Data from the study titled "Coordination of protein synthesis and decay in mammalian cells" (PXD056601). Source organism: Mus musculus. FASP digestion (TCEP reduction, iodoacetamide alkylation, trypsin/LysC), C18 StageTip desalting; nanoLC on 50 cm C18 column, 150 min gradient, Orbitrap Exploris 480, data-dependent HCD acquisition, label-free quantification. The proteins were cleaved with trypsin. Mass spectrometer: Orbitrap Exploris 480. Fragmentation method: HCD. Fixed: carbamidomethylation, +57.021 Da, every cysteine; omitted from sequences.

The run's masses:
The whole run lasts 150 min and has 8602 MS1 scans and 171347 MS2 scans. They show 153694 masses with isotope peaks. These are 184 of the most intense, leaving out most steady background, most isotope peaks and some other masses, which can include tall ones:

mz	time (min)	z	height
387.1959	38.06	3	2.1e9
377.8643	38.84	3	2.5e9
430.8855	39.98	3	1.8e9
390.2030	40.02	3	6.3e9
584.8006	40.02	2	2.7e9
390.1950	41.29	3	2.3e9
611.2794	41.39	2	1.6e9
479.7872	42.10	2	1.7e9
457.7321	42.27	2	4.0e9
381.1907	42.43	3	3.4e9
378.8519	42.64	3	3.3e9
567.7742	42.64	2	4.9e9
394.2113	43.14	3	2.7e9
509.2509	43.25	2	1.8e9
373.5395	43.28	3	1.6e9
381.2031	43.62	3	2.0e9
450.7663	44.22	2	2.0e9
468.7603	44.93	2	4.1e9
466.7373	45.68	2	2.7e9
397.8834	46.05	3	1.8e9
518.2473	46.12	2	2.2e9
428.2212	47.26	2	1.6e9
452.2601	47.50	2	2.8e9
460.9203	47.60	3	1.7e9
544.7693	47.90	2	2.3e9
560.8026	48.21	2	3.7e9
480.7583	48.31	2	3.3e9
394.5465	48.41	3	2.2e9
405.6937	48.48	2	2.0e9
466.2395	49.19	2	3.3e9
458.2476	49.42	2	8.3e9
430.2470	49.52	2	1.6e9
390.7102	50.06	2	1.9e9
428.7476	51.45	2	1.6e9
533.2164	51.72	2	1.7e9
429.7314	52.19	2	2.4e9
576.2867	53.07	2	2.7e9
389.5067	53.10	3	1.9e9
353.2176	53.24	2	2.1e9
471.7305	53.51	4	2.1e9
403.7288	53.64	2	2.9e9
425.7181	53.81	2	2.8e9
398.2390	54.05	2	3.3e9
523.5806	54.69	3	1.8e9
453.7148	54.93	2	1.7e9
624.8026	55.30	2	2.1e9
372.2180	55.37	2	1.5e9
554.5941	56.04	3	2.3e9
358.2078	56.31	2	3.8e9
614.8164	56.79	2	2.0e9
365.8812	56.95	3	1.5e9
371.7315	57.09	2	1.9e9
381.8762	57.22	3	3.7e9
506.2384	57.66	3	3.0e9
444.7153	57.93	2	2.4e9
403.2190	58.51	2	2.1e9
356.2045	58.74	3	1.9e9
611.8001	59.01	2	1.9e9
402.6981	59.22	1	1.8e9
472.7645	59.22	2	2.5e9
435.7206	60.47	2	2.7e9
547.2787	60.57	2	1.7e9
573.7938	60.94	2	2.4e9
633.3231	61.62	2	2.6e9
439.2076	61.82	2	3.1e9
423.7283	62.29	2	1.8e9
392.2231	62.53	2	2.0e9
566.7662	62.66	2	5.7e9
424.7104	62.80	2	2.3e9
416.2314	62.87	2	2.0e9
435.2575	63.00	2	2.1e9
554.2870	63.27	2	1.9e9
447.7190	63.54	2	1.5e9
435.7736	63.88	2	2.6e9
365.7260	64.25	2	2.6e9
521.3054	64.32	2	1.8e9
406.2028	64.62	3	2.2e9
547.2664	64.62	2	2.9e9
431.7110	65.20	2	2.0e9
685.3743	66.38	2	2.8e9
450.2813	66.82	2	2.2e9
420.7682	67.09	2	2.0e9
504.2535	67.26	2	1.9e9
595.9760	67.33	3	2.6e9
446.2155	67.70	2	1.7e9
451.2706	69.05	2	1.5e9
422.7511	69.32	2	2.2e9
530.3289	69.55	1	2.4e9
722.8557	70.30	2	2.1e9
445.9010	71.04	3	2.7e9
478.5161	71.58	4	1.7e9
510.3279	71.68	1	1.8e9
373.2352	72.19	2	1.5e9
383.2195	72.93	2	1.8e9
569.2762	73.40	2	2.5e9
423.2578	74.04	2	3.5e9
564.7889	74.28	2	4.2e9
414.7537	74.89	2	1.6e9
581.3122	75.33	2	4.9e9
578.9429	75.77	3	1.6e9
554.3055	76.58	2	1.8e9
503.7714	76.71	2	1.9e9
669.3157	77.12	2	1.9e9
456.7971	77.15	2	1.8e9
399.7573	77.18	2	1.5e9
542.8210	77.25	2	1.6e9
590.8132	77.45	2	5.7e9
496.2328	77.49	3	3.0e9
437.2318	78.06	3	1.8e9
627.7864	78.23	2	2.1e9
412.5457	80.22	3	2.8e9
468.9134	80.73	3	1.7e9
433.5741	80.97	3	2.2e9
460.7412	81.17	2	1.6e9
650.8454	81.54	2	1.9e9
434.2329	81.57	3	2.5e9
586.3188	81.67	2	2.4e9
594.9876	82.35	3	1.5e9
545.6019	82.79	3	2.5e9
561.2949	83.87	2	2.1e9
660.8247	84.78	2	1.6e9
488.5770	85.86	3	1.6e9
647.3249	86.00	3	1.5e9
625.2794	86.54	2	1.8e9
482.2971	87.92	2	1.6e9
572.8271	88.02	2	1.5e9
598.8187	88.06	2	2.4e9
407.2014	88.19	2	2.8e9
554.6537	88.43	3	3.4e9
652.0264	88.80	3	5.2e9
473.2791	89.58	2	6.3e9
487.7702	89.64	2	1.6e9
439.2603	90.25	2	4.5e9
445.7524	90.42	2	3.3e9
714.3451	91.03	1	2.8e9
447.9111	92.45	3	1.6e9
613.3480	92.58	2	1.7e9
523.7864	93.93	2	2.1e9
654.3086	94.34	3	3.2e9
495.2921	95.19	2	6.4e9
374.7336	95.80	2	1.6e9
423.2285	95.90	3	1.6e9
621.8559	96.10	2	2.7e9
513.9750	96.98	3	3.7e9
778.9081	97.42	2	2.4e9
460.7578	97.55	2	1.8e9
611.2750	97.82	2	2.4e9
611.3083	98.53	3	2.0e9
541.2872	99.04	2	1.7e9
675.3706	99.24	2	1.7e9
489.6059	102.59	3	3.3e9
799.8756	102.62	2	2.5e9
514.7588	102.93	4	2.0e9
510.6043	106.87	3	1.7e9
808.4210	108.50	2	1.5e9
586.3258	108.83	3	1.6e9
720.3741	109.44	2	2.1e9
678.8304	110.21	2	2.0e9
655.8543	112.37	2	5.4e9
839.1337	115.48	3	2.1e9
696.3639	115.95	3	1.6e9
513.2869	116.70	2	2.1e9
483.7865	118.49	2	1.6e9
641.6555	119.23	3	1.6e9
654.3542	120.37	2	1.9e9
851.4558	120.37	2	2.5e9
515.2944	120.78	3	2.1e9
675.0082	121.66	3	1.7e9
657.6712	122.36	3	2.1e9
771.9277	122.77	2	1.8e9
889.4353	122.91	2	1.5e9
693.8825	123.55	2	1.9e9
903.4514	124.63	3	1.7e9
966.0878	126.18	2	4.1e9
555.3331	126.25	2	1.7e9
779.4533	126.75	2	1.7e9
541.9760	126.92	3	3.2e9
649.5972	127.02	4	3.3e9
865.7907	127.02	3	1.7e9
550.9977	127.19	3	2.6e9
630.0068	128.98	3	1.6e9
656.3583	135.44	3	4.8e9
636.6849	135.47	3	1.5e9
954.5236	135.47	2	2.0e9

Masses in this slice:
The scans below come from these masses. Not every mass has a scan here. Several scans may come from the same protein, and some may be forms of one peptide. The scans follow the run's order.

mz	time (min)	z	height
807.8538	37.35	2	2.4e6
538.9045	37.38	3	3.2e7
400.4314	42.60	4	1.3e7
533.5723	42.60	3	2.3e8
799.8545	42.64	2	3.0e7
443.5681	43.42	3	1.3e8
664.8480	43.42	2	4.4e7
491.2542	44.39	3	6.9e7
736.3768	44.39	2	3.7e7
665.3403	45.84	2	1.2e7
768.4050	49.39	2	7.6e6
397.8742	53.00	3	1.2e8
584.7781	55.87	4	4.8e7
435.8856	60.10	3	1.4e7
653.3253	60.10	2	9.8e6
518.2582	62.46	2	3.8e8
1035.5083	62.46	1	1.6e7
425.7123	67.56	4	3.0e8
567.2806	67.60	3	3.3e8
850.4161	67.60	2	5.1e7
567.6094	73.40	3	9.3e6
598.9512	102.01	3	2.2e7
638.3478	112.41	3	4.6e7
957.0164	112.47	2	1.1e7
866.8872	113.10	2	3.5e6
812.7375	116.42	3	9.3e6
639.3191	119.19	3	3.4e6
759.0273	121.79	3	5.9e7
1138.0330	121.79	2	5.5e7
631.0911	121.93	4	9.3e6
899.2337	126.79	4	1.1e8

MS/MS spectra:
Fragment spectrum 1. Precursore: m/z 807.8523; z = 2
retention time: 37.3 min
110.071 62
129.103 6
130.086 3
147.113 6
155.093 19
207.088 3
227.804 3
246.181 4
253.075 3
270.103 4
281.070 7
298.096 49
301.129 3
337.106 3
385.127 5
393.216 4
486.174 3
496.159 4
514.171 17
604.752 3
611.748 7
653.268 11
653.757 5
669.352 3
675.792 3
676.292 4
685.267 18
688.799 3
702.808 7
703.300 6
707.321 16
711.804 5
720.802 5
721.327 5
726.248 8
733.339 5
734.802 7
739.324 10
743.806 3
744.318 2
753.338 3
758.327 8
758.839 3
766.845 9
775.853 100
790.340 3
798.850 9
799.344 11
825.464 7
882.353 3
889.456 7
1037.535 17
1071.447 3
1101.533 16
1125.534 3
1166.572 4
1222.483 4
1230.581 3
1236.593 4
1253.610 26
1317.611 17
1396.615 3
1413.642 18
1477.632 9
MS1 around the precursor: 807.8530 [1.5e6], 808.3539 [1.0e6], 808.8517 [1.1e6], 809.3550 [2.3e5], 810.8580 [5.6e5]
Matched peaks:
110.071 Imm-H
129.103 y1-H2O
130.086 y1-NH3
147.113 y1
246.181 y2
270.103 a2
298.096 b2
385.127 b3
393.216 y3
486.174 a4
496.159 b4-H2O
514.171 b4
611.748 b10^2
669.352 y6-CH4SO
685.267 b11^2
707.321 y12-CH4SO^2
726.248 b6
734.802 b12^2
739.324 y12^2
775.853 prec-CH4SO^2
798.850 prec-H2O^2
799.344 prec-NH3^2
882.353 b7
889.456 y7
1037.535 y9-CH4SO
1101.533 y9
1166.572 y10-CH4SO
1222.483 b10
1230.581 y10
1253.610 y11-CH4SO
1317.611 y11
1413.642 y12-CH4SO
1477.632 y12
Candidate peptides:
1) HCSEPDRPNEM[Oxidation]VK - 99%

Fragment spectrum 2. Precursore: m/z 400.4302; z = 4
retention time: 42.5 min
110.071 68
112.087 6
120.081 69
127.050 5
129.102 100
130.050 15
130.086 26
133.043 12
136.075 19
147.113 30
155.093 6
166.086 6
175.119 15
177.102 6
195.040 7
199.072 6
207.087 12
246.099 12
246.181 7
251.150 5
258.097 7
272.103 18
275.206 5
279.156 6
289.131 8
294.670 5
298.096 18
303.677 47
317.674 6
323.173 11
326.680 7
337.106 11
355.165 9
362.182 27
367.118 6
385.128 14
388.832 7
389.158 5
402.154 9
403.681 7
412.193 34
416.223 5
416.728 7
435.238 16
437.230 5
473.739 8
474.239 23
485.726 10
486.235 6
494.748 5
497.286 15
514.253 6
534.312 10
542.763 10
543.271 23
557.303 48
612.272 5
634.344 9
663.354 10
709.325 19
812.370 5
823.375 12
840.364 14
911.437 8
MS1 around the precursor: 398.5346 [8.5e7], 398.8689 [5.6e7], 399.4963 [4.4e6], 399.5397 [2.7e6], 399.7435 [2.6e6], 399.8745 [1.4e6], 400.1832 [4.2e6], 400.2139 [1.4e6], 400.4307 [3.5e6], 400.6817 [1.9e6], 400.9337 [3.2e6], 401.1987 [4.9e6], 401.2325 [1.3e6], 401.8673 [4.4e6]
Against scan 1, the neutral mass is about 16.00 Da lighter. Recurring here: scan 1's b2, b3, y1 and y2.
Matched peaks:
110.071 Imm-H
112.087 Imm-R-NH3
129.102 y1-H2O
130.086 y1-NH3
133.043 Imm-C(cam)
147.113 y1
246.181 y2
298.096 b2
367.118 b3-H2O
385.128 b3
437.230 y7^2
486.235 y8-NH3^2
494.748 y8^2
543.271 y9^2
709.325 internal-PDRPNE
Candidate peptides:
1) HCSEPDRPNEMVK - 99%

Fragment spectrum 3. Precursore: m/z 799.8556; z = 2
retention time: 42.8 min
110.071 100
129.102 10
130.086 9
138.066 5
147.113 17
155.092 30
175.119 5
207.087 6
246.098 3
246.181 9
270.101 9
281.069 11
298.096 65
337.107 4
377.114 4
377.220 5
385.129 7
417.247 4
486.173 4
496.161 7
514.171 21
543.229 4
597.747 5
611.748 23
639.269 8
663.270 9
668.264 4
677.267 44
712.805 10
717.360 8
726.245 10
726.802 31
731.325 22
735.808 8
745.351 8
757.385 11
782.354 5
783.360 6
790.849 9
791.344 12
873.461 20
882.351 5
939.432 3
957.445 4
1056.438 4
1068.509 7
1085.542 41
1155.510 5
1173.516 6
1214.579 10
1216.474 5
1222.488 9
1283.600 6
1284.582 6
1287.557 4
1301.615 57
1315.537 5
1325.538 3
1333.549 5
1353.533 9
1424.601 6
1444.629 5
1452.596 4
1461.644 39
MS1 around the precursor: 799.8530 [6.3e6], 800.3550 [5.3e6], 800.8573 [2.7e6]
Same neutral mass as scan 2, at another charge and at about the same time. Recurring here: that scan's b2, b3, y1 and y2.
Matched peaks:
110.071 Imm-H
129.102 y1-H2O
130.086 y1-NH3
147.113 y1
246.181 y2
270.101 a2
298.096 b2
377.114 internal-CSE
377.220 y3
385.129 b3
486.173 a4
496.161 b4-H2O
514.171 b4
611.748 b10^2
668.264 b11-H2O^2
677.267 b11^2
717.360 y6
726.245 b6
726.802 b12^2
731.325 y12^2
790.849 prec-H2O^2
791.344 prec-NH3^2
873.461 y7
882.351 b7
1068.509 y9-NH3
1085.542 y9
1214.579 y10
1222.488 b10
1283.600 y11-H2O
1284.582 y11-NH3
1301.615 y11
1325.538 a11
1353.533 b11
1424.601 a12
1444.629 y12-NH3
1452.596 b12
1461.644 y12
Candidate peptides:
1) HCSEPDRPNEMVK - 99%

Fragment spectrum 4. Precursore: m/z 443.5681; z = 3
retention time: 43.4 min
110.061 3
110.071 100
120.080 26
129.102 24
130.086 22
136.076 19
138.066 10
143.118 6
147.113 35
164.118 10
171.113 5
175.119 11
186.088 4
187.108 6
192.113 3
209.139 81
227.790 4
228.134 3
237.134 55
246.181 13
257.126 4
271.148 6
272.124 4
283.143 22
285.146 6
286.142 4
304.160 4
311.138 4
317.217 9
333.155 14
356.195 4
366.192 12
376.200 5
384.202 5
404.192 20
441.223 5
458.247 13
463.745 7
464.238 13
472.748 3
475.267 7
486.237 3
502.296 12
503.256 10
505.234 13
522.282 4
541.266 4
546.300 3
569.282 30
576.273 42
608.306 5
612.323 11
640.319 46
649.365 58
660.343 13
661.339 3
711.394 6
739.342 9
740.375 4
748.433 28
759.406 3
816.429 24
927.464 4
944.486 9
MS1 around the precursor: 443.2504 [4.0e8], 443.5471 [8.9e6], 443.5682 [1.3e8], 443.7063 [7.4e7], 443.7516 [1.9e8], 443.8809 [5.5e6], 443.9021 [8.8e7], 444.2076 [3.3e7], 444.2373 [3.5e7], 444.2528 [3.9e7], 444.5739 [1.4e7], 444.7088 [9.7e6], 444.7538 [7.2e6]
Matched peaks:
143.118 a2
171.113 b2
175.119 y1
286.142 b3
304.160 y2
463.745 y8-H2O^2
464.238 y8-NH3^2
472.748 y8^2
522.282 y9^2
546.300 y4
569.282 b11-NH3^2
608.306 y11^2
660.343 y5
759.406 y6
816.429 y7
927.464 y8-NH3
944.486 y8
Candidate peptides:
1) LGDVQGVNNKER - 99%
Apparently also in the isolation window: HVFGQAVK [z=2] - y1 147.113, b2 237.134, y2 246.181, y3 317.217, b3 384.202, b4 441.223, y5 502.296, b6 640.319, y6 649.365, y7 748.433

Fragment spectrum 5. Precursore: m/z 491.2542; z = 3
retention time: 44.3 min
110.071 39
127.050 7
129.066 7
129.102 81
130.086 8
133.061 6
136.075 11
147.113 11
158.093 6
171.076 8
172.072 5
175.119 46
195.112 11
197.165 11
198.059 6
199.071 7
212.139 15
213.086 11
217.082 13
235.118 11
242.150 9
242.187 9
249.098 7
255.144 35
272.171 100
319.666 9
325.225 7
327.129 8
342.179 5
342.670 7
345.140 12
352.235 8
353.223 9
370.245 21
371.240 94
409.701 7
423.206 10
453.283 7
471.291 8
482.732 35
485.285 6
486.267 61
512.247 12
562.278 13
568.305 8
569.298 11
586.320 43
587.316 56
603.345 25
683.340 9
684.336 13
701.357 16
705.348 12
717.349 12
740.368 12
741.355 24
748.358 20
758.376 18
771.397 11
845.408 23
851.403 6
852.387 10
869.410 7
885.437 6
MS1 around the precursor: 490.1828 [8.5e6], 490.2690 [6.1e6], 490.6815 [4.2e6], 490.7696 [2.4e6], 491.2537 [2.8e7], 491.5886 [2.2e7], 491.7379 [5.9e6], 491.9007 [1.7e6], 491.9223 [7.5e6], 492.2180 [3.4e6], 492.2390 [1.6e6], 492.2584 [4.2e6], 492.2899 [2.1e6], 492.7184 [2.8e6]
Matched peaks:
158.093 y1-NH3
172.072 internal-GN
175.119 y1
199.071 internal-TD-H2O
217.082 internal-TD
242.150 internal-IQ
242.187 b2
255.144 y2-NH3
272.171 y2
327.129 internal-QTD-H2O
342.179 y6-H2O^2
342.670 y6-NH3^2
345.140 internal-QTD
352.235 b3-H2O
353.223 b3-NH3
370.245 b3
371.240 y3
453.283 b4-H2O
471.291 b4
486.267 y4
568.305 b5-H2O
569.298 b5-NH3
586.320 b5
587.316 y5
683.340 y6-H2O
684.336 y6-NH3
701.357 y6
740.368 y7-H2O
741.355 y7-NH3
758.376 y7
771.397 b7
869.410 y8-NH3
885.437 b8
Candidate peptides:
1) KIQTDQGNTDVPR - 99%

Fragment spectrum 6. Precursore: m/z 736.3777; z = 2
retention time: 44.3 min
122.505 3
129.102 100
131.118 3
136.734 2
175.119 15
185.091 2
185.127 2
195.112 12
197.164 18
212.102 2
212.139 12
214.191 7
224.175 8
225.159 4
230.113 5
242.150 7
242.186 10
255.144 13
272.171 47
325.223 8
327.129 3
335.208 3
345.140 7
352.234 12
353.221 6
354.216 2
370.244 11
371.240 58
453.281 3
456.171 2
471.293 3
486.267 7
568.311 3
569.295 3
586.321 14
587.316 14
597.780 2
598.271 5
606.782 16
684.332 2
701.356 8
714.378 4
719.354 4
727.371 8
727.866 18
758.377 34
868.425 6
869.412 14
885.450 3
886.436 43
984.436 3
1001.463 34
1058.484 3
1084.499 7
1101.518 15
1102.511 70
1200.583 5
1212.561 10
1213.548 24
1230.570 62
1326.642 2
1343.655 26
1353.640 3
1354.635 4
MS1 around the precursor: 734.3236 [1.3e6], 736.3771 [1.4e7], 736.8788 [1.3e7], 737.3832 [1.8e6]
The same neutral mass as scan 5, in a different charge state and at about the same time. Recurring here: scan 5's b8, y1, y2, y3, y4, y5, y6 and y7.
Matched peaks:
175.119 y1
212.102 internal-QT-H2O
214.191 a2
224.175 b2-H2O
225.159 b2-NH3
230.113 internal-QT
242.150 internal-IQ
242.186 b2
255.144 y2-NH3
272.171 y2
327.129 internal-QTD-H2O
345.140 internal-QTD
352.234 b3-H2O
353.221 b3-NH3
354.216 y3-NH3
370.244 b3
371.240 y3
453.281 b4-H2O
471.293 b4
486.267 y4
568.311 b5-H2O
569.295 b5-NH3
586.321 b5
587.316 y5
606.782 y11-H2O^2
684.332 y6-NH3
701.356 y6
714.378 b6
727.371 prec-H2O^2
727.866 prec-NH3^2
758.377 y7
869.412 y8-NH3
885.450 b8
886.436 y8
984.436 y9-NH3
1001.463 y9
1084.499 b10-NH3
1101.518 b10
1102.511 y10
1200.583 b11
1212.561 y11-H2O
1213.548 y11-NH3
1230.570 y11
1343.655 y12
Candidate peptides:
1) KIQTDQGNTDVPR - 99%

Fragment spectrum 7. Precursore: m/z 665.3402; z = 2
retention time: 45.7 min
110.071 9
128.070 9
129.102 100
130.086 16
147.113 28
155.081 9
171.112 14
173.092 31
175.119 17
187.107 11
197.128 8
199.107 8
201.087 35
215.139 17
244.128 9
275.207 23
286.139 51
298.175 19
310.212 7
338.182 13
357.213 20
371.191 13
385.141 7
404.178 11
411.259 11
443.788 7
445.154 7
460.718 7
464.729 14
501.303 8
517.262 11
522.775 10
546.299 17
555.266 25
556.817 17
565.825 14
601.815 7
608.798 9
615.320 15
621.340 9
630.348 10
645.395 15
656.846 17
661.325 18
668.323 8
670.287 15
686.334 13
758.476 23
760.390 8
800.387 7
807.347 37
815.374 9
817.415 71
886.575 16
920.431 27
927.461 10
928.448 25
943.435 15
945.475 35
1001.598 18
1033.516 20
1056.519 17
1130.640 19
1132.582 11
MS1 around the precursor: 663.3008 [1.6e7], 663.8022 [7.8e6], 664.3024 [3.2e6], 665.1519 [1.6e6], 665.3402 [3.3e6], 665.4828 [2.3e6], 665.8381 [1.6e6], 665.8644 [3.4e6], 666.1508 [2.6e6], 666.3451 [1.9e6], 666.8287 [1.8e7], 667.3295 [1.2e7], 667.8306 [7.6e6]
Relative to scan 4, the neutral mass is about 0.98 Da heavier. Recurring here: that scan's b2, b3, y1 and y4. Moved by the same mass, divided by the ion's charge: scan 4's y5 to 661.325, y6 to 760.390, y7 to 817.415, y8 to 945.475, y9^2 to 522.775.
Matched peaks:
171.112 b2
175.119 y1
286.139 b3
464.729 y8-NH3^2
522.775 y9^2
546.299 y4
608.798 y11^2
661.325 y5
760.390 y6
800.387 y7-NH3
817.415 y7
927.461 y8-H2O
928.448 y8-NH3
945.475 y8
Candidate peptides:
1) LGDVQGVN[Deamidated]NKER - 95%

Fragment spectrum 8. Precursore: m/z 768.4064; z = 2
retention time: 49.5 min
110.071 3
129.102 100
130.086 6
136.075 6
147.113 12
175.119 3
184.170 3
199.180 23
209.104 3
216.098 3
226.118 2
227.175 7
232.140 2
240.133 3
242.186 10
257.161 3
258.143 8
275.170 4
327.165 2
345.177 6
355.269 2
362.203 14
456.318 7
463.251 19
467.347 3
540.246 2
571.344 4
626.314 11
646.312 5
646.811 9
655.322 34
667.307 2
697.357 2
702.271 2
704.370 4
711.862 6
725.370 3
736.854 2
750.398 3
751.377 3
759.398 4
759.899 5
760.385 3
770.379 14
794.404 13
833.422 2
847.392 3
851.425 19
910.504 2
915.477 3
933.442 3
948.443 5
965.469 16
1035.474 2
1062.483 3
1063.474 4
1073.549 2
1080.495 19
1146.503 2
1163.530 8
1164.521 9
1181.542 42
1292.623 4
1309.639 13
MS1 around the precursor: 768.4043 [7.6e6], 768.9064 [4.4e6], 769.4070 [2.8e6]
Matched peaks:
129.102 y1-H2O
130.086 y1-NH3
136.075 Imm-Y
147.113 y1
199.180 a2
216.098 internal-SQ
226.118 internal-GPA
227.175 b2
242.186 internal-LK
257.161 y2-H2O
258.143 y2-NH3
275.170 y2
345.177 y3-NH3
355.269 b3
362.203 y3
456.318 b4
463.251 y4
571.344 b5
626.314 y5
646.312 y12-H2O^2
646.811 y12-NH3^2
655.322 y12^2
697.357 y6
711.862 y13^2
759.398 prec-H2O^2
759.899 prec-NH3^2
794.404 y7
833.422 y8-H2O
851.425 y8
910.504 b9
948.443 y9-NH3
965.469 y9
1062.483 y10-H2O
1063.474 y10-NH3
1080.495 y10
1163.530 y11-H2O
1164.521 y11-NH3
1181.542 y11
1309.639 y12
Candidate peptides:
1) LLKTDNGPAYTSQK - 99%

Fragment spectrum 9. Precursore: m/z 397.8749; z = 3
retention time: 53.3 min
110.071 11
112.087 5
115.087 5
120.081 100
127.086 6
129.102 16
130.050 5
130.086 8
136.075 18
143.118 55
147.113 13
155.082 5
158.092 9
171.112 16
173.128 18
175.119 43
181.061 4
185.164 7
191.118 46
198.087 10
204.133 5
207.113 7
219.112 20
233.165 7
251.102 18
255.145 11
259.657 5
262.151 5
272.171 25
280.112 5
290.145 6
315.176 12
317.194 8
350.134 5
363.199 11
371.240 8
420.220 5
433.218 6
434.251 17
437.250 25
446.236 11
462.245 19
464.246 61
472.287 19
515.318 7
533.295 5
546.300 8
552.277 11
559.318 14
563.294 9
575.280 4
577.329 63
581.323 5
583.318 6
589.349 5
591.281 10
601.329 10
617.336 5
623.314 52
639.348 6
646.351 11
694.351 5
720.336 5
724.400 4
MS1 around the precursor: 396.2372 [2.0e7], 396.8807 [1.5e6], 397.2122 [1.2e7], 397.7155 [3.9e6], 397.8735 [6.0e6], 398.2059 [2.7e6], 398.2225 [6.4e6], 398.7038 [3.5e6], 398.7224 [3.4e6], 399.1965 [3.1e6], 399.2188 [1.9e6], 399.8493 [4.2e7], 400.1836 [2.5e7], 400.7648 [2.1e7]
Matched peaks:
112.087 Imm-R-NH3
120.081 Imm-F
158.092 b3^2
175.119 y1
255.145 y2-NH3
272.171 y2
315.176 b3
371.240 y3
434.251 a4
462.245 b4
472.287 y4
583.318 y5-H2O
601.329 y5
720.336 b6
Candidate peptides:
1) RGTFEETVPR - 99%
Apparently also in the isolation window: FRELAEEAAR [z=3] - y3 317.194, b3 433.218, y4 446.236, b4 546.300, y5 575.280, b5 617.336

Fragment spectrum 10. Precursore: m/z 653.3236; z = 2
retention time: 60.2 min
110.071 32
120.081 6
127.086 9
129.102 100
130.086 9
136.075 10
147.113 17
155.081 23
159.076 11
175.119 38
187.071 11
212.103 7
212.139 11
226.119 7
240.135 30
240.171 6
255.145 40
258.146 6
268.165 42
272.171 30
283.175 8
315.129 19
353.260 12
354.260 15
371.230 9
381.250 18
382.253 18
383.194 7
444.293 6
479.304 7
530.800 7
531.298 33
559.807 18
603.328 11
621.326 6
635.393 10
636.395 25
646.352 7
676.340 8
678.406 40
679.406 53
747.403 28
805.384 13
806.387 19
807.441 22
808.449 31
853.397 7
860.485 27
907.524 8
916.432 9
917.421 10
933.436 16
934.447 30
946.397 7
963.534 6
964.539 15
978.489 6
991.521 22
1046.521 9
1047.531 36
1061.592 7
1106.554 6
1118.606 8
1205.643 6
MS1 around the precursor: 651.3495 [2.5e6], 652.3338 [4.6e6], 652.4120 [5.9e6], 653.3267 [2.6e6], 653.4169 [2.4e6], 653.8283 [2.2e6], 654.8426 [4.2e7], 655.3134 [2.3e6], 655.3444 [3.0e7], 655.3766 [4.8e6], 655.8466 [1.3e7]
Matched peaks:
159.076 a2
175.119 y1
187.071 b2
315.129 b3
646.352 y5
747.403 y6
860.485 y7
991.521 y8
Candidate peptides:
1) DAQMLTEDVKR - 90%

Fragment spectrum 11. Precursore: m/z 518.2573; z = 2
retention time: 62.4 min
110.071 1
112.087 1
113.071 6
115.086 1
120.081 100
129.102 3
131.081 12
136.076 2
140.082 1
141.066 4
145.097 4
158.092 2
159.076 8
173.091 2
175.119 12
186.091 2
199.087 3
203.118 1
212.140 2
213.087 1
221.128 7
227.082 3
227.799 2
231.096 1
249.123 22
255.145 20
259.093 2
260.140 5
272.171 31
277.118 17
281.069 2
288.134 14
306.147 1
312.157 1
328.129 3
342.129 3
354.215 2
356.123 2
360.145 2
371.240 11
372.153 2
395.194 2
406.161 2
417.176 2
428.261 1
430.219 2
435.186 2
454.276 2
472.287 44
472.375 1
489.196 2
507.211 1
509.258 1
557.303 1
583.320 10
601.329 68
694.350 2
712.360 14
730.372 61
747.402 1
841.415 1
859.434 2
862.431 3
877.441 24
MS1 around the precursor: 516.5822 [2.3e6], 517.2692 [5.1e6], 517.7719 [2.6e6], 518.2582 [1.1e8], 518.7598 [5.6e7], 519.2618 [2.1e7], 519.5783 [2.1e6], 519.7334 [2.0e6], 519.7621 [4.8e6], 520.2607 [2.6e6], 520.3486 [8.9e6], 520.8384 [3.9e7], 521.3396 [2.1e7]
Compared with scan 9, the neutral mass is about 156.10 Da lighter. Shared peaks include that scan's y1, y2, y3, y4 and y5. Shifted by that mass: that scan's b3 to 159.076 (b2 here), b4 to 306.147 (b3 here).
Matched peaks:
112.087 Imm-R-NH3
120.081 Imm-F
131.081 a2
141.066 b2-H2O
158.092 y1-NH3
159.076 b2
175.119 y1
213.087 internal-ET-H2O
221.128 internal-TF-CO
231.096 internal-ET
249.123 internal-TF
255.145 y2-NH3
259.093 internal-EE
272.171 y2
277.118 internal-FE
288.134 b3-H2O
306.147 b3
354.215 y3-NH3
371.240 y3
406.161 internal-FEE
417.176 b4-H2O
430.219 y7-H2O^2
435.186 b4
454.276 y4-H2O
472.287 y4
507.211 internal-TFEE
509.258 prec-H2O^2
583.320 y5-H2O
601.329 y5
712.360 y6-H2O
730.372 y6
859.434 y7-H2O
877.441 y7
Candidate peptides:
1) GTFEETVPR - 99%

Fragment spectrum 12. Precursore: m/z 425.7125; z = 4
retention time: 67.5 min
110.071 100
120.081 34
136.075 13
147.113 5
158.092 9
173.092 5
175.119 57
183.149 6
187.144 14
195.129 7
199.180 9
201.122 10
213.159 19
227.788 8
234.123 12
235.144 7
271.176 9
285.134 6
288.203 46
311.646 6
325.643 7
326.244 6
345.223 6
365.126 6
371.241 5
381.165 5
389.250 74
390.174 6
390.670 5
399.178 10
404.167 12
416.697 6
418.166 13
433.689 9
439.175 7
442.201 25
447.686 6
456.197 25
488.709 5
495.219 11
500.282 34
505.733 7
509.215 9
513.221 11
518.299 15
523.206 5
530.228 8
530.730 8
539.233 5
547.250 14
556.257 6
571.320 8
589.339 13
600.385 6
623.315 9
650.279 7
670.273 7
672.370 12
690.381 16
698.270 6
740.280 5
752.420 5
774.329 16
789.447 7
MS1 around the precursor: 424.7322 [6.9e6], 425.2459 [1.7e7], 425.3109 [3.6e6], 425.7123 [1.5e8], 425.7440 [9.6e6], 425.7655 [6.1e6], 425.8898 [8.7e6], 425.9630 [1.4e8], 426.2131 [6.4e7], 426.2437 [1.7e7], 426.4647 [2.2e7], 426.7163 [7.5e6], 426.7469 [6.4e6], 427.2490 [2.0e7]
Matched peaks:
110.071 Imm-H
120.081 Imm-F
158.092 y1-NH3
173.092 internal-TA
175.119 y1
195.129 y3^2
201.122 internal-VT
234.123 a2
271.176 y2-NH3
285.134 internal-FH
288.203 y2
371.241 y3-H2O
381.165 b3-H2O
389.250 y3
399.178 b3
447.686 b7-NH3^2
456.197 b7^2
500.282 y4-H2O
505.733 b8^2
513.221 b4
518.299 y4
547.250 b9-H2O^2
556.257 b9^2
571.320 y5-H2O
672.370 y6-H2O
690.381 y6
774.329 b6
789.447 y7
Candidate peptides:
1) NFHNNFHVTAETLR - 99%

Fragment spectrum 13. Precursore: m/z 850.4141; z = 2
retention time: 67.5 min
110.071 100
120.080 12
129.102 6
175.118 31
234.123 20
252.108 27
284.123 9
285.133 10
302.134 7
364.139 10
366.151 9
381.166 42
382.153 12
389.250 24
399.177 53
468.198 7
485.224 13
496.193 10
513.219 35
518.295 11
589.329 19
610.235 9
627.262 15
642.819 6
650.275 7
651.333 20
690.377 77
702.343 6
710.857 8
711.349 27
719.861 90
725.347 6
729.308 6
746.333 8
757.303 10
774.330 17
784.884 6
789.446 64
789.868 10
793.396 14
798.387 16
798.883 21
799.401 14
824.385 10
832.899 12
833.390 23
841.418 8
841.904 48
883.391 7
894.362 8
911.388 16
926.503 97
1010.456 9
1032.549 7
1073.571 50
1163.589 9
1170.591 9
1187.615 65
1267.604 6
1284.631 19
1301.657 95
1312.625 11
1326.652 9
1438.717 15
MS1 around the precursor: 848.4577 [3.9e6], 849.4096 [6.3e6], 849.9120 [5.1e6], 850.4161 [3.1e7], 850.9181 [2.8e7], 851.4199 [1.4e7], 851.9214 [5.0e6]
Same neutral mass as scan 12, in a different charge state and at about the same time. Recurring here: scan 12's b3, b4, b6, y1, y3, y4, y6 and y7.
Matched peaks:
110.071 Imm-H
120.080 Imm-F
175.118 y1
234.123 a2
252.108 internal-HN
284.123 internal-TAE-H2O
285.133 internal-FH
302.134 internal-TAE
366.151 internal-HNN
381.166 b3-H2O
382.153 b3-NH3
389.250 y3
399.177 b3
485.224 a4
496.193 b4-NH3
513.219 b4
518.295 y4
589.329 y5
610.235 b5-NH3
627.262 b5
642.819 y11-NH3^2
651.333 y11^2
690.377 y6
710.857 y12-H2O^2
711.349 y12-NH3^2
719.861 y12^2
746.333 a6
757.303 b6-NH3
774.330 b6
784.884 y13-NH3^2
789.446 y7
793.396 y13^2
841.418 prec-H2O^2
841.904 prec-NH3^2
883.391 a7
894.362 b7-NH3
911.388 b7
926.503 y8
1010.456 b8
1073.571 y9
1170.591 y10-NH3
1187.615 y10
1284.631 y11-NH3
1301.657 y11
1438.717 y12
Candidate peptides:
1) NFHNNFHVTAETLR - 99%

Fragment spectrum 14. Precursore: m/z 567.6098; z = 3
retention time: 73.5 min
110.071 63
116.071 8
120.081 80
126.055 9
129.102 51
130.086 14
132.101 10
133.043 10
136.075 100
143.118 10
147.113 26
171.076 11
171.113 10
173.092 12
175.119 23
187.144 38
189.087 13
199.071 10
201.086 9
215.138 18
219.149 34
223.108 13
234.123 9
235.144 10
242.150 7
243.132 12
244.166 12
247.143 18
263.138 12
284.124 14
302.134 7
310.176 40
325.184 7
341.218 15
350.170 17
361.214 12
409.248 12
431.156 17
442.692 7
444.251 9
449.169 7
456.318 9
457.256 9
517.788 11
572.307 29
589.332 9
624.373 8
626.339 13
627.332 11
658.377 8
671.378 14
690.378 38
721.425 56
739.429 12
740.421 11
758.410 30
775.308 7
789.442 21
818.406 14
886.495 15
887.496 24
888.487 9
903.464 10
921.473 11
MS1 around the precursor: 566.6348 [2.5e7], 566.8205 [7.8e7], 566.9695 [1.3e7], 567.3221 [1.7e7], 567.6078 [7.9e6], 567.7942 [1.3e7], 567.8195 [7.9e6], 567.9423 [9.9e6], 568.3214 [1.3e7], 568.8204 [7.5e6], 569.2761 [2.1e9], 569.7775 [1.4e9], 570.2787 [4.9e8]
Matched peaks:
110.071 Imm-H
120.081 Imm-F
175.119 y1
284.124 internal-TAE-H2O
302.134 internal-TAE
572.307 y5-NH3
589.332 y5
690.378 y6
775.308 b6
789.442 y7
Candidate peptides:
1) N[Deamidated]FHNNFHVTAETLR - 25%
2) NFHNN[Deamidated]FHVTAETLR - 20%
3) NFHN[Deamidated]NFHVTAETLR - 20%
4) anything else - 35%
Same sequence; the site is what is uncertain.

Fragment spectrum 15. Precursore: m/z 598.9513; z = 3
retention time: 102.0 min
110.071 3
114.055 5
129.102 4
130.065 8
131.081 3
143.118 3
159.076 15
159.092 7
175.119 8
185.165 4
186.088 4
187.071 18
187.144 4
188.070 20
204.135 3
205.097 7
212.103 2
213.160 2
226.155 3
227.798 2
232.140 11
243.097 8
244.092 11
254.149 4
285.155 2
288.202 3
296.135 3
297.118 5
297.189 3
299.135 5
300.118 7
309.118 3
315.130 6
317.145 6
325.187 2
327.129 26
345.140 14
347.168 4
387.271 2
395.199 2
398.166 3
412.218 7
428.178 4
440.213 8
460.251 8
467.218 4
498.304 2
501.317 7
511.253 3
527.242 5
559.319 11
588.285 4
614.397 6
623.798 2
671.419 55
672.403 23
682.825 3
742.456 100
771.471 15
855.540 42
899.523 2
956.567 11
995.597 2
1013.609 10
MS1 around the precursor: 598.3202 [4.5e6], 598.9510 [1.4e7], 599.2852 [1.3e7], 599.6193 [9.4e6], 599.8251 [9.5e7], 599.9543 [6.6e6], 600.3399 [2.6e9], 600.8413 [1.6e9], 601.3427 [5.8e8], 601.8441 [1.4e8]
Matched peaks:
110.071 Imm-H
131.081 a2
159.076 b2
159.092 Imm-W
205.097 y1
296.135 b3
395.199 b4
467.218 b8^2
588.285 b10^2
623.798 b11^2
Candidate peptides:
1) ASHVIQHCLEAWSAW - 75%
2) anything else - 25%

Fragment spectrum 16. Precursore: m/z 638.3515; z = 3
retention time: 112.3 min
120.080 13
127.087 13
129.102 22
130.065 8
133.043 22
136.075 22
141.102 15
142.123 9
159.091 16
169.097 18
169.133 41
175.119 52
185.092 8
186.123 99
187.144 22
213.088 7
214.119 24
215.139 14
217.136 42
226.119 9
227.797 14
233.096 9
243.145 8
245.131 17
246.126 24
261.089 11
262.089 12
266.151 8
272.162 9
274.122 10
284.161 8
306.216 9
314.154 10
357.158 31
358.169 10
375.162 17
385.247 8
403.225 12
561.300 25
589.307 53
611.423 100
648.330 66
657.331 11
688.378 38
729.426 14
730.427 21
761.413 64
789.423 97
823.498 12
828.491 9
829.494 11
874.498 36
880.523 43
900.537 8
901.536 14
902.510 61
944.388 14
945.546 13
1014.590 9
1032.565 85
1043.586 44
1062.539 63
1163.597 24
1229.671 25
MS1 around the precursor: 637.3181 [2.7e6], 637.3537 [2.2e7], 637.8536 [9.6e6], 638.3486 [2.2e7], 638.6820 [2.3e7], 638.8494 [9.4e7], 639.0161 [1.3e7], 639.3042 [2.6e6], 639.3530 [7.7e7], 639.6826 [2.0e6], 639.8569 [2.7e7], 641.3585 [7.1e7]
Matched peaks:
136.075 Imm-Y
159.091 Imm-W
175.119 y1
186.123 a2
214.119 b2
306.216 y5^2
358.169 internal-DNK
611.423 y5
823.498 y7
880.523 y8
1043.586 y9
1229.671 y10
Candidate peptides:
1) NVLDNKWYGPDPILIR - 90%

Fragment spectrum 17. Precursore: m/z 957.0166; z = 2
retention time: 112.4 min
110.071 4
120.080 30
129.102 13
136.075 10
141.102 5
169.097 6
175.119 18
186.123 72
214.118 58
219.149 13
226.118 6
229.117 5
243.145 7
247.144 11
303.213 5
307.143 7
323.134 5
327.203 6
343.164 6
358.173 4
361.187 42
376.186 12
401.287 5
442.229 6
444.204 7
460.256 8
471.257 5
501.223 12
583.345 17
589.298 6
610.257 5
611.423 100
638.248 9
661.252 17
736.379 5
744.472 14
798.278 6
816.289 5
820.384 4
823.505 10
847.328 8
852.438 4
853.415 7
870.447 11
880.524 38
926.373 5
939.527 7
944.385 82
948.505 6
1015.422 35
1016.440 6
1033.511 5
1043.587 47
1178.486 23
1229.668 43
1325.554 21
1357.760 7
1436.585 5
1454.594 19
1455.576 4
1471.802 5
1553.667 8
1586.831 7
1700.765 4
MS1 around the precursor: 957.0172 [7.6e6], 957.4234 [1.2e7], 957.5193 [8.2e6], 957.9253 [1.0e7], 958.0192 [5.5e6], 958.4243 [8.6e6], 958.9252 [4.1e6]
The same neutral mass as scan 16, in a different charge state and at about the same time. Shared peaks include that scan's b2, y1, y5, y7, y8, y9 and y10.
Matched peaks:
136.075 Imm-Y
175.119 y1
186.123 a2
214.118 b2
229.117 internal-LD
243.145 internal-NK
327.203 b3
343.164 internal-LDN
358.173 internal-DNK
401.287 y3
442.229 b4
471.257 internal-LDNK
611.423 y5
823.505 y7
852.438 b7-H2O
853.415 b7-NH3
870.447 b7
880.524 y8
948.505 prec-NH3^2
1033.511 b8
1043.587 y9
1229.668 y10
1357.760 y11
1471.802 y12
1586.831 y13
Candidate peptides:
1) NVLDNKWYGPDPILIR - 99%
Apparently also in the isolation window: NVFVEFYAPWCGHCK [z=2] - y2 307.143, b3 361.187, y3 444.204, b4 460.256, y4 501.223, b5 589.298, y5 661.252, y6 847.328, y7 944.385, y8 1015.422, y9 1178.486, y10 1325.554, y11 1454.594, y12 1553.667

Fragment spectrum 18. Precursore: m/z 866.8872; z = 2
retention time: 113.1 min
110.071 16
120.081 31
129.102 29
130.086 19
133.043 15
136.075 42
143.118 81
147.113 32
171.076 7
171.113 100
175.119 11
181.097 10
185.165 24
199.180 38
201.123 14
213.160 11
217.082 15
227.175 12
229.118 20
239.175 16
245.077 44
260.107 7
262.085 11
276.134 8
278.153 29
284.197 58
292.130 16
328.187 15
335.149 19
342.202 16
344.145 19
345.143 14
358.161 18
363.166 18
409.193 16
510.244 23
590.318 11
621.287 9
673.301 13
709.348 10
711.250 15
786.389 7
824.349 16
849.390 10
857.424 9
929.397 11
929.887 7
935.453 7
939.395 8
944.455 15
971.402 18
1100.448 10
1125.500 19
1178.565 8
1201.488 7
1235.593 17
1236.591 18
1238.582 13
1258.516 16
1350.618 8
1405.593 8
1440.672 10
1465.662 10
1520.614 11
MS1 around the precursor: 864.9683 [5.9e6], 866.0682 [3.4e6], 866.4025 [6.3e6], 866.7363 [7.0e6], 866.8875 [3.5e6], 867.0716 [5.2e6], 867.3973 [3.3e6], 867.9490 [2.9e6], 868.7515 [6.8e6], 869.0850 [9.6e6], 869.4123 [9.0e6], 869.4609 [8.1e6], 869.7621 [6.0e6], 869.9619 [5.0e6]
Matched peaks:
120.081 Imm-F
133.043 Imm-C(cam)
175.119 y1
185.165 a2
213.160 b2
328.187 b3
335.149 y2
711.250 y5
971.402 y7
1100.448 y8
1201.488 y9
1258.516 y10
1405.593 y11
1520.614 y12
Candidate peptides:
1) IVDFGTEFLTCDCR - 99%
Apparently also in the isolation window: AVLIDEVCTMNDGPHSALYTMMK [z=3] - y1 147.113, b2 171.113, y2 278.153, b3 284.197, y3 409.193, y4 510.244, y5 673.301, y6 786.389, y7 857.424, y8 944.455, y10 1178.565, y11 1235.593, y12 1350.618

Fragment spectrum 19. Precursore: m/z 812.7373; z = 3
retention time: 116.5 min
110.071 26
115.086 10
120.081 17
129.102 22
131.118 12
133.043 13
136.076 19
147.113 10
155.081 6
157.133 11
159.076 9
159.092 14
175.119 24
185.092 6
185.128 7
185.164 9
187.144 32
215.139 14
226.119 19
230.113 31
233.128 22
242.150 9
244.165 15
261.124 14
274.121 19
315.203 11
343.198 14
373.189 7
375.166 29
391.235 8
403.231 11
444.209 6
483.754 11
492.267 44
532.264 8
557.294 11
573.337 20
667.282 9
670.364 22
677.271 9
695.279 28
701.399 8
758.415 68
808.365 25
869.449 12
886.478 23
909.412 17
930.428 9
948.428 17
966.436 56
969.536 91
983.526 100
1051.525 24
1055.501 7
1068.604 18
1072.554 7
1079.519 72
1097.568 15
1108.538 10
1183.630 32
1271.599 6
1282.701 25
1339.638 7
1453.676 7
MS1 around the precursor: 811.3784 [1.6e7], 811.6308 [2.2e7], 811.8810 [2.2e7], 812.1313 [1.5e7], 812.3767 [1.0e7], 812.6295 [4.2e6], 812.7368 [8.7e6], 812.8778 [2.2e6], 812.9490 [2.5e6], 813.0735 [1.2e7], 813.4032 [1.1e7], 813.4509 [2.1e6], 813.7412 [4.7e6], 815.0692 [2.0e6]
Matched peaks:
110.071 Imm-H
136.076 Imm-Y
175.119 y1
187.144 internal-LT-CO
215.139 internal-LT
226.119 internal-PQ
233.128 internal-PY-CO
261.124 internal-PY
375.166 internal-PYN
403.231 y3
483.754 y9-NH3^2
492.267 y9^2
573.337 y5
667.282 a6
677.271 b6-H2O
695.279 b6
701.399 y6
758.415 y7
808.365 b7
869.449 y8-NH3
886.478 y8
909.412 b8
948.428 b9-H2O
966.436 b9
983.526 y9
1051.525 a10
1079.519 b10
1097.568 y10
1339.638 b12
1453.676 b13
Candidate peptides:
1) [Gln->pyro-Glu]-QMDVTHLTGLPYNPQGQGIVER - 99%
Apparently also in the isolation window: TGAIVDVPVGEELLGR [z=2] - b2 159.076, b3 230.113, b4 343.198, b6 557.294, y9 969.536, y10 1068.604, y11 1183.630, y12 1282.701

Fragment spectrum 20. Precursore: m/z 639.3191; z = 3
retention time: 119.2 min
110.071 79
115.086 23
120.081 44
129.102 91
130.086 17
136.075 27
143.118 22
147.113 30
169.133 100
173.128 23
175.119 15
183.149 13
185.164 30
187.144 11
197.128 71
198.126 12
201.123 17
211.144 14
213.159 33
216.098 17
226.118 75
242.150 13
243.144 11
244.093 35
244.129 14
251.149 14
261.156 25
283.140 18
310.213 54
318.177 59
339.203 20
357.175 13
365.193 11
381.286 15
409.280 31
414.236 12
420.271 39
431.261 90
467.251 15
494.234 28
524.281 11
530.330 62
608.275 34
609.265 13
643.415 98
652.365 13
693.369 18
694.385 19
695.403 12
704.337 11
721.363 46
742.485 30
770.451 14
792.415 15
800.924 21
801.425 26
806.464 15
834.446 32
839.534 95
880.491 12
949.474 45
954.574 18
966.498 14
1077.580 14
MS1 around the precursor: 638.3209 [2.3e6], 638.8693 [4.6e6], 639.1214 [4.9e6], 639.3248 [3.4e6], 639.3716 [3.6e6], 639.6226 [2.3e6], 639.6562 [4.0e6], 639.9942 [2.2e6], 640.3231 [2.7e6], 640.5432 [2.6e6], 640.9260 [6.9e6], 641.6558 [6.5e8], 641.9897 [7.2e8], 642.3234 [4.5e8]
Matched peaks: no ion series assigned
Candidate peptides: unassigned
Part of the spectrum fits: NELHNLLDKPQLQGIPVLVLGNK [z=4] - y1 147.113, b2 244.093, y2 261.156, y3 318.177, b3 357.175, y4 431.261, b4 494.234, y5 530.330, b5 608.275, y6 643.415, b6 721.363, y7 742.485, b7 834.446, y8 839.534, b8 949.474

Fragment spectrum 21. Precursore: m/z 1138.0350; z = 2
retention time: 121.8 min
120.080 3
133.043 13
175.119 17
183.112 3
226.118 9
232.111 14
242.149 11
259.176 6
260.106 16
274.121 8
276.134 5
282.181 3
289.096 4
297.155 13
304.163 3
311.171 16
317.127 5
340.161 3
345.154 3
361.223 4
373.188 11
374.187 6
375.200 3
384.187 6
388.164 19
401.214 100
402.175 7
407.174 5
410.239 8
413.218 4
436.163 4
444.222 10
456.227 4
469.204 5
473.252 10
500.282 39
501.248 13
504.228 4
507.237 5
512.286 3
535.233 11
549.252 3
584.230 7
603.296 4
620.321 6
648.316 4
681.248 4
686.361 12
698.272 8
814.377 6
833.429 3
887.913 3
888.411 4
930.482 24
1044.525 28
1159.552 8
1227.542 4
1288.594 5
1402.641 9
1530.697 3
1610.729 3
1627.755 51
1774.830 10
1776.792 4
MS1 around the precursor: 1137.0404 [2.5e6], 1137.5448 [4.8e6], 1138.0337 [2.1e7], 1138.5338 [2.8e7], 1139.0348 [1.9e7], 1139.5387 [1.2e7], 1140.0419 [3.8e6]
Matched peaks:
120.080 Imm-F
133.043 Imm-C(cam)
175.119 y1
226.118 internal-PQ
232.111 internal-CV-CO
242.149 b3
260.106 internal-CV
274.121 internal-IC
304.163 y2
340.161 internal-PQN
373.188 internal-ICV
384.187 y3-NH3
401.214 y3
407.174 internal-CVF
469.204 internal-PQNE
473.252 a5
500.282 y4
501.248 b5
504.228 internal-CVFP
584.230 internal-PQNED
620.321 a6
648.316 b6
686.361 y5
698.272 internal-PQNEDN
814.377 y13^2
833.429 y6
887.913 y14^2
888.411 y14^2 M+1
930.482 y7
1044.525 y8
1159.552 y9
1288.594 y10
1402.641 y11
1530.697 y12
1610.729 y13-NH3
1627.755 y13
1774.830 y14
Candidate peptides:
1) GAICVFPQNEDNPFWVPER - 99%

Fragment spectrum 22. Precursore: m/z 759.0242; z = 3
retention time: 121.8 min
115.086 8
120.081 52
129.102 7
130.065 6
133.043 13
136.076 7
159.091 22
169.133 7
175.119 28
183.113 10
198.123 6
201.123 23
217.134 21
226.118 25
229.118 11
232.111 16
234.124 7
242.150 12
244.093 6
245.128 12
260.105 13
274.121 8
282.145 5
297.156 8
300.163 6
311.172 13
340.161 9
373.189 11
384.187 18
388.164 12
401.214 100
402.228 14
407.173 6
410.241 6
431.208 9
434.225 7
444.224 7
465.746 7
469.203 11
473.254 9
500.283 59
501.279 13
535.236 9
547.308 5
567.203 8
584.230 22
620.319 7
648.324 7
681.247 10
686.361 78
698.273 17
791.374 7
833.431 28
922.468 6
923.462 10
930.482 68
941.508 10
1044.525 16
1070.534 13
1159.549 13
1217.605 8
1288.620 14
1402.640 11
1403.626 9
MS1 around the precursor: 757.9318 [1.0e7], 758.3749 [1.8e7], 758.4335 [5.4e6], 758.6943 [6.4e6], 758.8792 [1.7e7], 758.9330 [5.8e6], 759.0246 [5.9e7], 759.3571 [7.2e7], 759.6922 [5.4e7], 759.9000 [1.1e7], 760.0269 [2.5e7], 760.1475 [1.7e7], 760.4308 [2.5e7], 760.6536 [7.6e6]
Same neutral mass as scan 21, in a different charge state and at about the same time. The peaks in common include that scan's y3, y4, y5, y6, y7, y8, y9 and y11.
Matched peaks:
120.081 Imm-F
133.043 Imm-C(cam)
159.091 Imm-W
175.119 y1
198.123 internal-PQ-CO
217.134 internal-FP-CO
226.118 internal-PQ
232.111 internal-CV-CO
242.150 b3
244.093 internal-NE
245.128 internal-FP
260.105 internal-CV
274.121 internal-IC
340.161 internal-PQN
373.189 internal-ICV
384.187 y3-NH3
401.214 y3
407.173 internal-CVF
431.208 internal-PFW
465.746 y7^2
469.203 internal-PQNE
500.283 y4
584.230 internal-PQNED
686.361 y5
698.273 internal-PQNEDN
833.431 y6
930.482 y7
1044.525 y8
1159.549 y9
1402.640 y11
Candidate peptides:
1) GAICVFPQNEDNPFWVPER - 99%

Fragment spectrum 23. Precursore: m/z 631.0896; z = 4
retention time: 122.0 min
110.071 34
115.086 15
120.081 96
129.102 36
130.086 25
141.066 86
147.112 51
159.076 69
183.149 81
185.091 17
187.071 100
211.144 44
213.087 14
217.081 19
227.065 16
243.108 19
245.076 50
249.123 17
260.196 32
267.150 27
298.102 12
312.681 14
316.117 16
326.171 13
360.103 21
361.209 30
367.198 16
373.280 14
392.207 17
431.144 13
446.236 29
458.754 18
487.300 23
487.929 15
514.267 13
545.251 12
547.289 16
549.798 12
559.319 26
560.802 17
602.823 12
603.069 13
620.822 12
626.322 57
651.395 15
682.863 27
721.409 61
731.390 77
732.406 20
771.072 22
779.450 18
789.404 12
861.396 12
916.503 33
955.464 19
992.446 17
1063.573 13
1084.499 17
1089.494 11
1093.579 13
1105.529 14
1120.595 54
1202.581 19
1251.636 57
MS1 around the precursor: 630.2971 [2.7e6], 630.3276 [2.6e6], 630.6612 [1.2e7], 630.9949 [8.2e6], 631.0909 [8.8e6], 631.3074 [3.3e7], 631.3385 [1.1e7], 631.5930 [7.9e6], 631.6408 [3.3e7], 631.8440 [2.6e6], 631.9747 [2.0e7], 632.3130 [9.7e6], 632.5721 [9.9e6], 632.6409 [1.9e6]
Matched peaks:
110.071 Imm-H
120.081 Imm-F
183.149 a2
211.144 b2
392.207 y7^2
446.236 y4
559.319 y5
602.823 y22^4
603.069 y22^4 M+1
771.072 y21^3
955.464 y9
1084.499 y10
Candidate peptides:
1) IPSAELRPLFSILEGDSHISSPR - 40%
2) anything else - 60%

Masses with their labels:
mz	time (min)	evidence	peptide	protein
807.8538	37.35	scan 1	HCSEPDRPNEM[Oxidation]VK	gag-pol
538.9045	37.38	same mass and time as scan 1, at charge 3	HCSEPDRPNEM[Oxidation]VK	gag-pol
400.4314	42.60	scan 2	HCSEPDRPNEMVK	gag-pol
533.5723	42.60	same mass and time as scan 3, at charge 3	HCSEPDRPNEMVK	gag-pol
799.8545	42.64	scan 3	HCSEPDRPNEMVK	gag-pol
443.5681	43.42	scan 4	LGDVQGVNNKER	gag-pol
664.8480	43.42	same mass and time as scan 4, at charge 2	LGDVQGVNNKER	gag-pol
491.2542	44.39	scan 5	KIQTDQGNTDVPR	gag-pol (or a close relative)
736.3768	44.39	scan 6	KIQTDQGNTDVPR	gag-pol (or a close relative)
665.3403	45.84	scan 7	LGDVQGVN[Deamidated]NKER	gag-pol
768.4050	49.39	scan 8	LLKTDNGPAYTSQK	gag-pol
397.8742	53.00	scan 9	RGTFEETVPR	gag-pol
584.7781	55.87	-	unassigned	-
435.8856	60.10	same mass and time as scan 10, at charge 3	DAQMLTEDVKR	Supt6h
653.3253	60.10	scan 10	DAQMLTEDVKR	Supt6h
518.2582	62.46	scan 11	GTFEETVPR	gag-pol
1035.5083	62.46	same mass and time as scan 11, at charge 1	GTFEETVPR	gag-pol
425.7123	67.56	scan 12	NFHNNFHVTAETLR	gag-pol
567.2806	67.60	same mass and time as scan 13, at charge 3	NFHNNFHVTAETLR	gag-pol
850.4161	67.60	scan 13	NFHNNFHVTAETLR	gag-pol
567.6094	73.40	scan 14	N[Deamidated]FHNNFHVTAETLR (only a guess)	gag-pol, if the peptide is right
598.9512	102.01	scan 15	ASHVIQHCLEAWSAW (uncertain)	gag-pol, if the peptide is right
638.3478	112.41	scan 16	NVLDNKWYGPDPILIR	gag-pol
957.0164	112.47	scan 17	NVLDNKWYGPDPILIR	gag-pol
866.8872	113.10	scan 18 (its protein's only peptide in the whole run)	IVDFGTEFLTCDCR	Adgra2 (rests on one peptide)
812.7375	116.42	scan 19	[Gln->pyro-Glu]-QMDVTHLTGLPYNPQGQGIVER	gag-pol
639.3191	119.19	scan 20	unassigned	-
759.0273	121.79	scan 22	GAICVFPQNEDNPFWVPER	gag-pol
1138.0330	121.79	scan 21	GAICVFPQNEDNPFWVPER	gag-pol
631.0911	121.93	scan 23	IPSAELRPLFSILEGDSHISSPR (only a guess)	-
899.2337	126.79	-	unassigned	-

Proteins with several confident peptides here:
- Scans 1, 2, 3, 4, 5, 6, 7, 8, 9, 11, 12, 13, 16, 17, 19, 21 and 22: 10 peptides of Putative gag-pol protein (gag-pol, Q1W5W7). These scans cover residues 767-780, 878-891, 898-919, 933-942, 971-983, 986-1001, 1004-1022 and 1026-1050 of its 1067 residues. 1 of the peptides could also come from a close relative. Scans 14 and 15 may belong here too.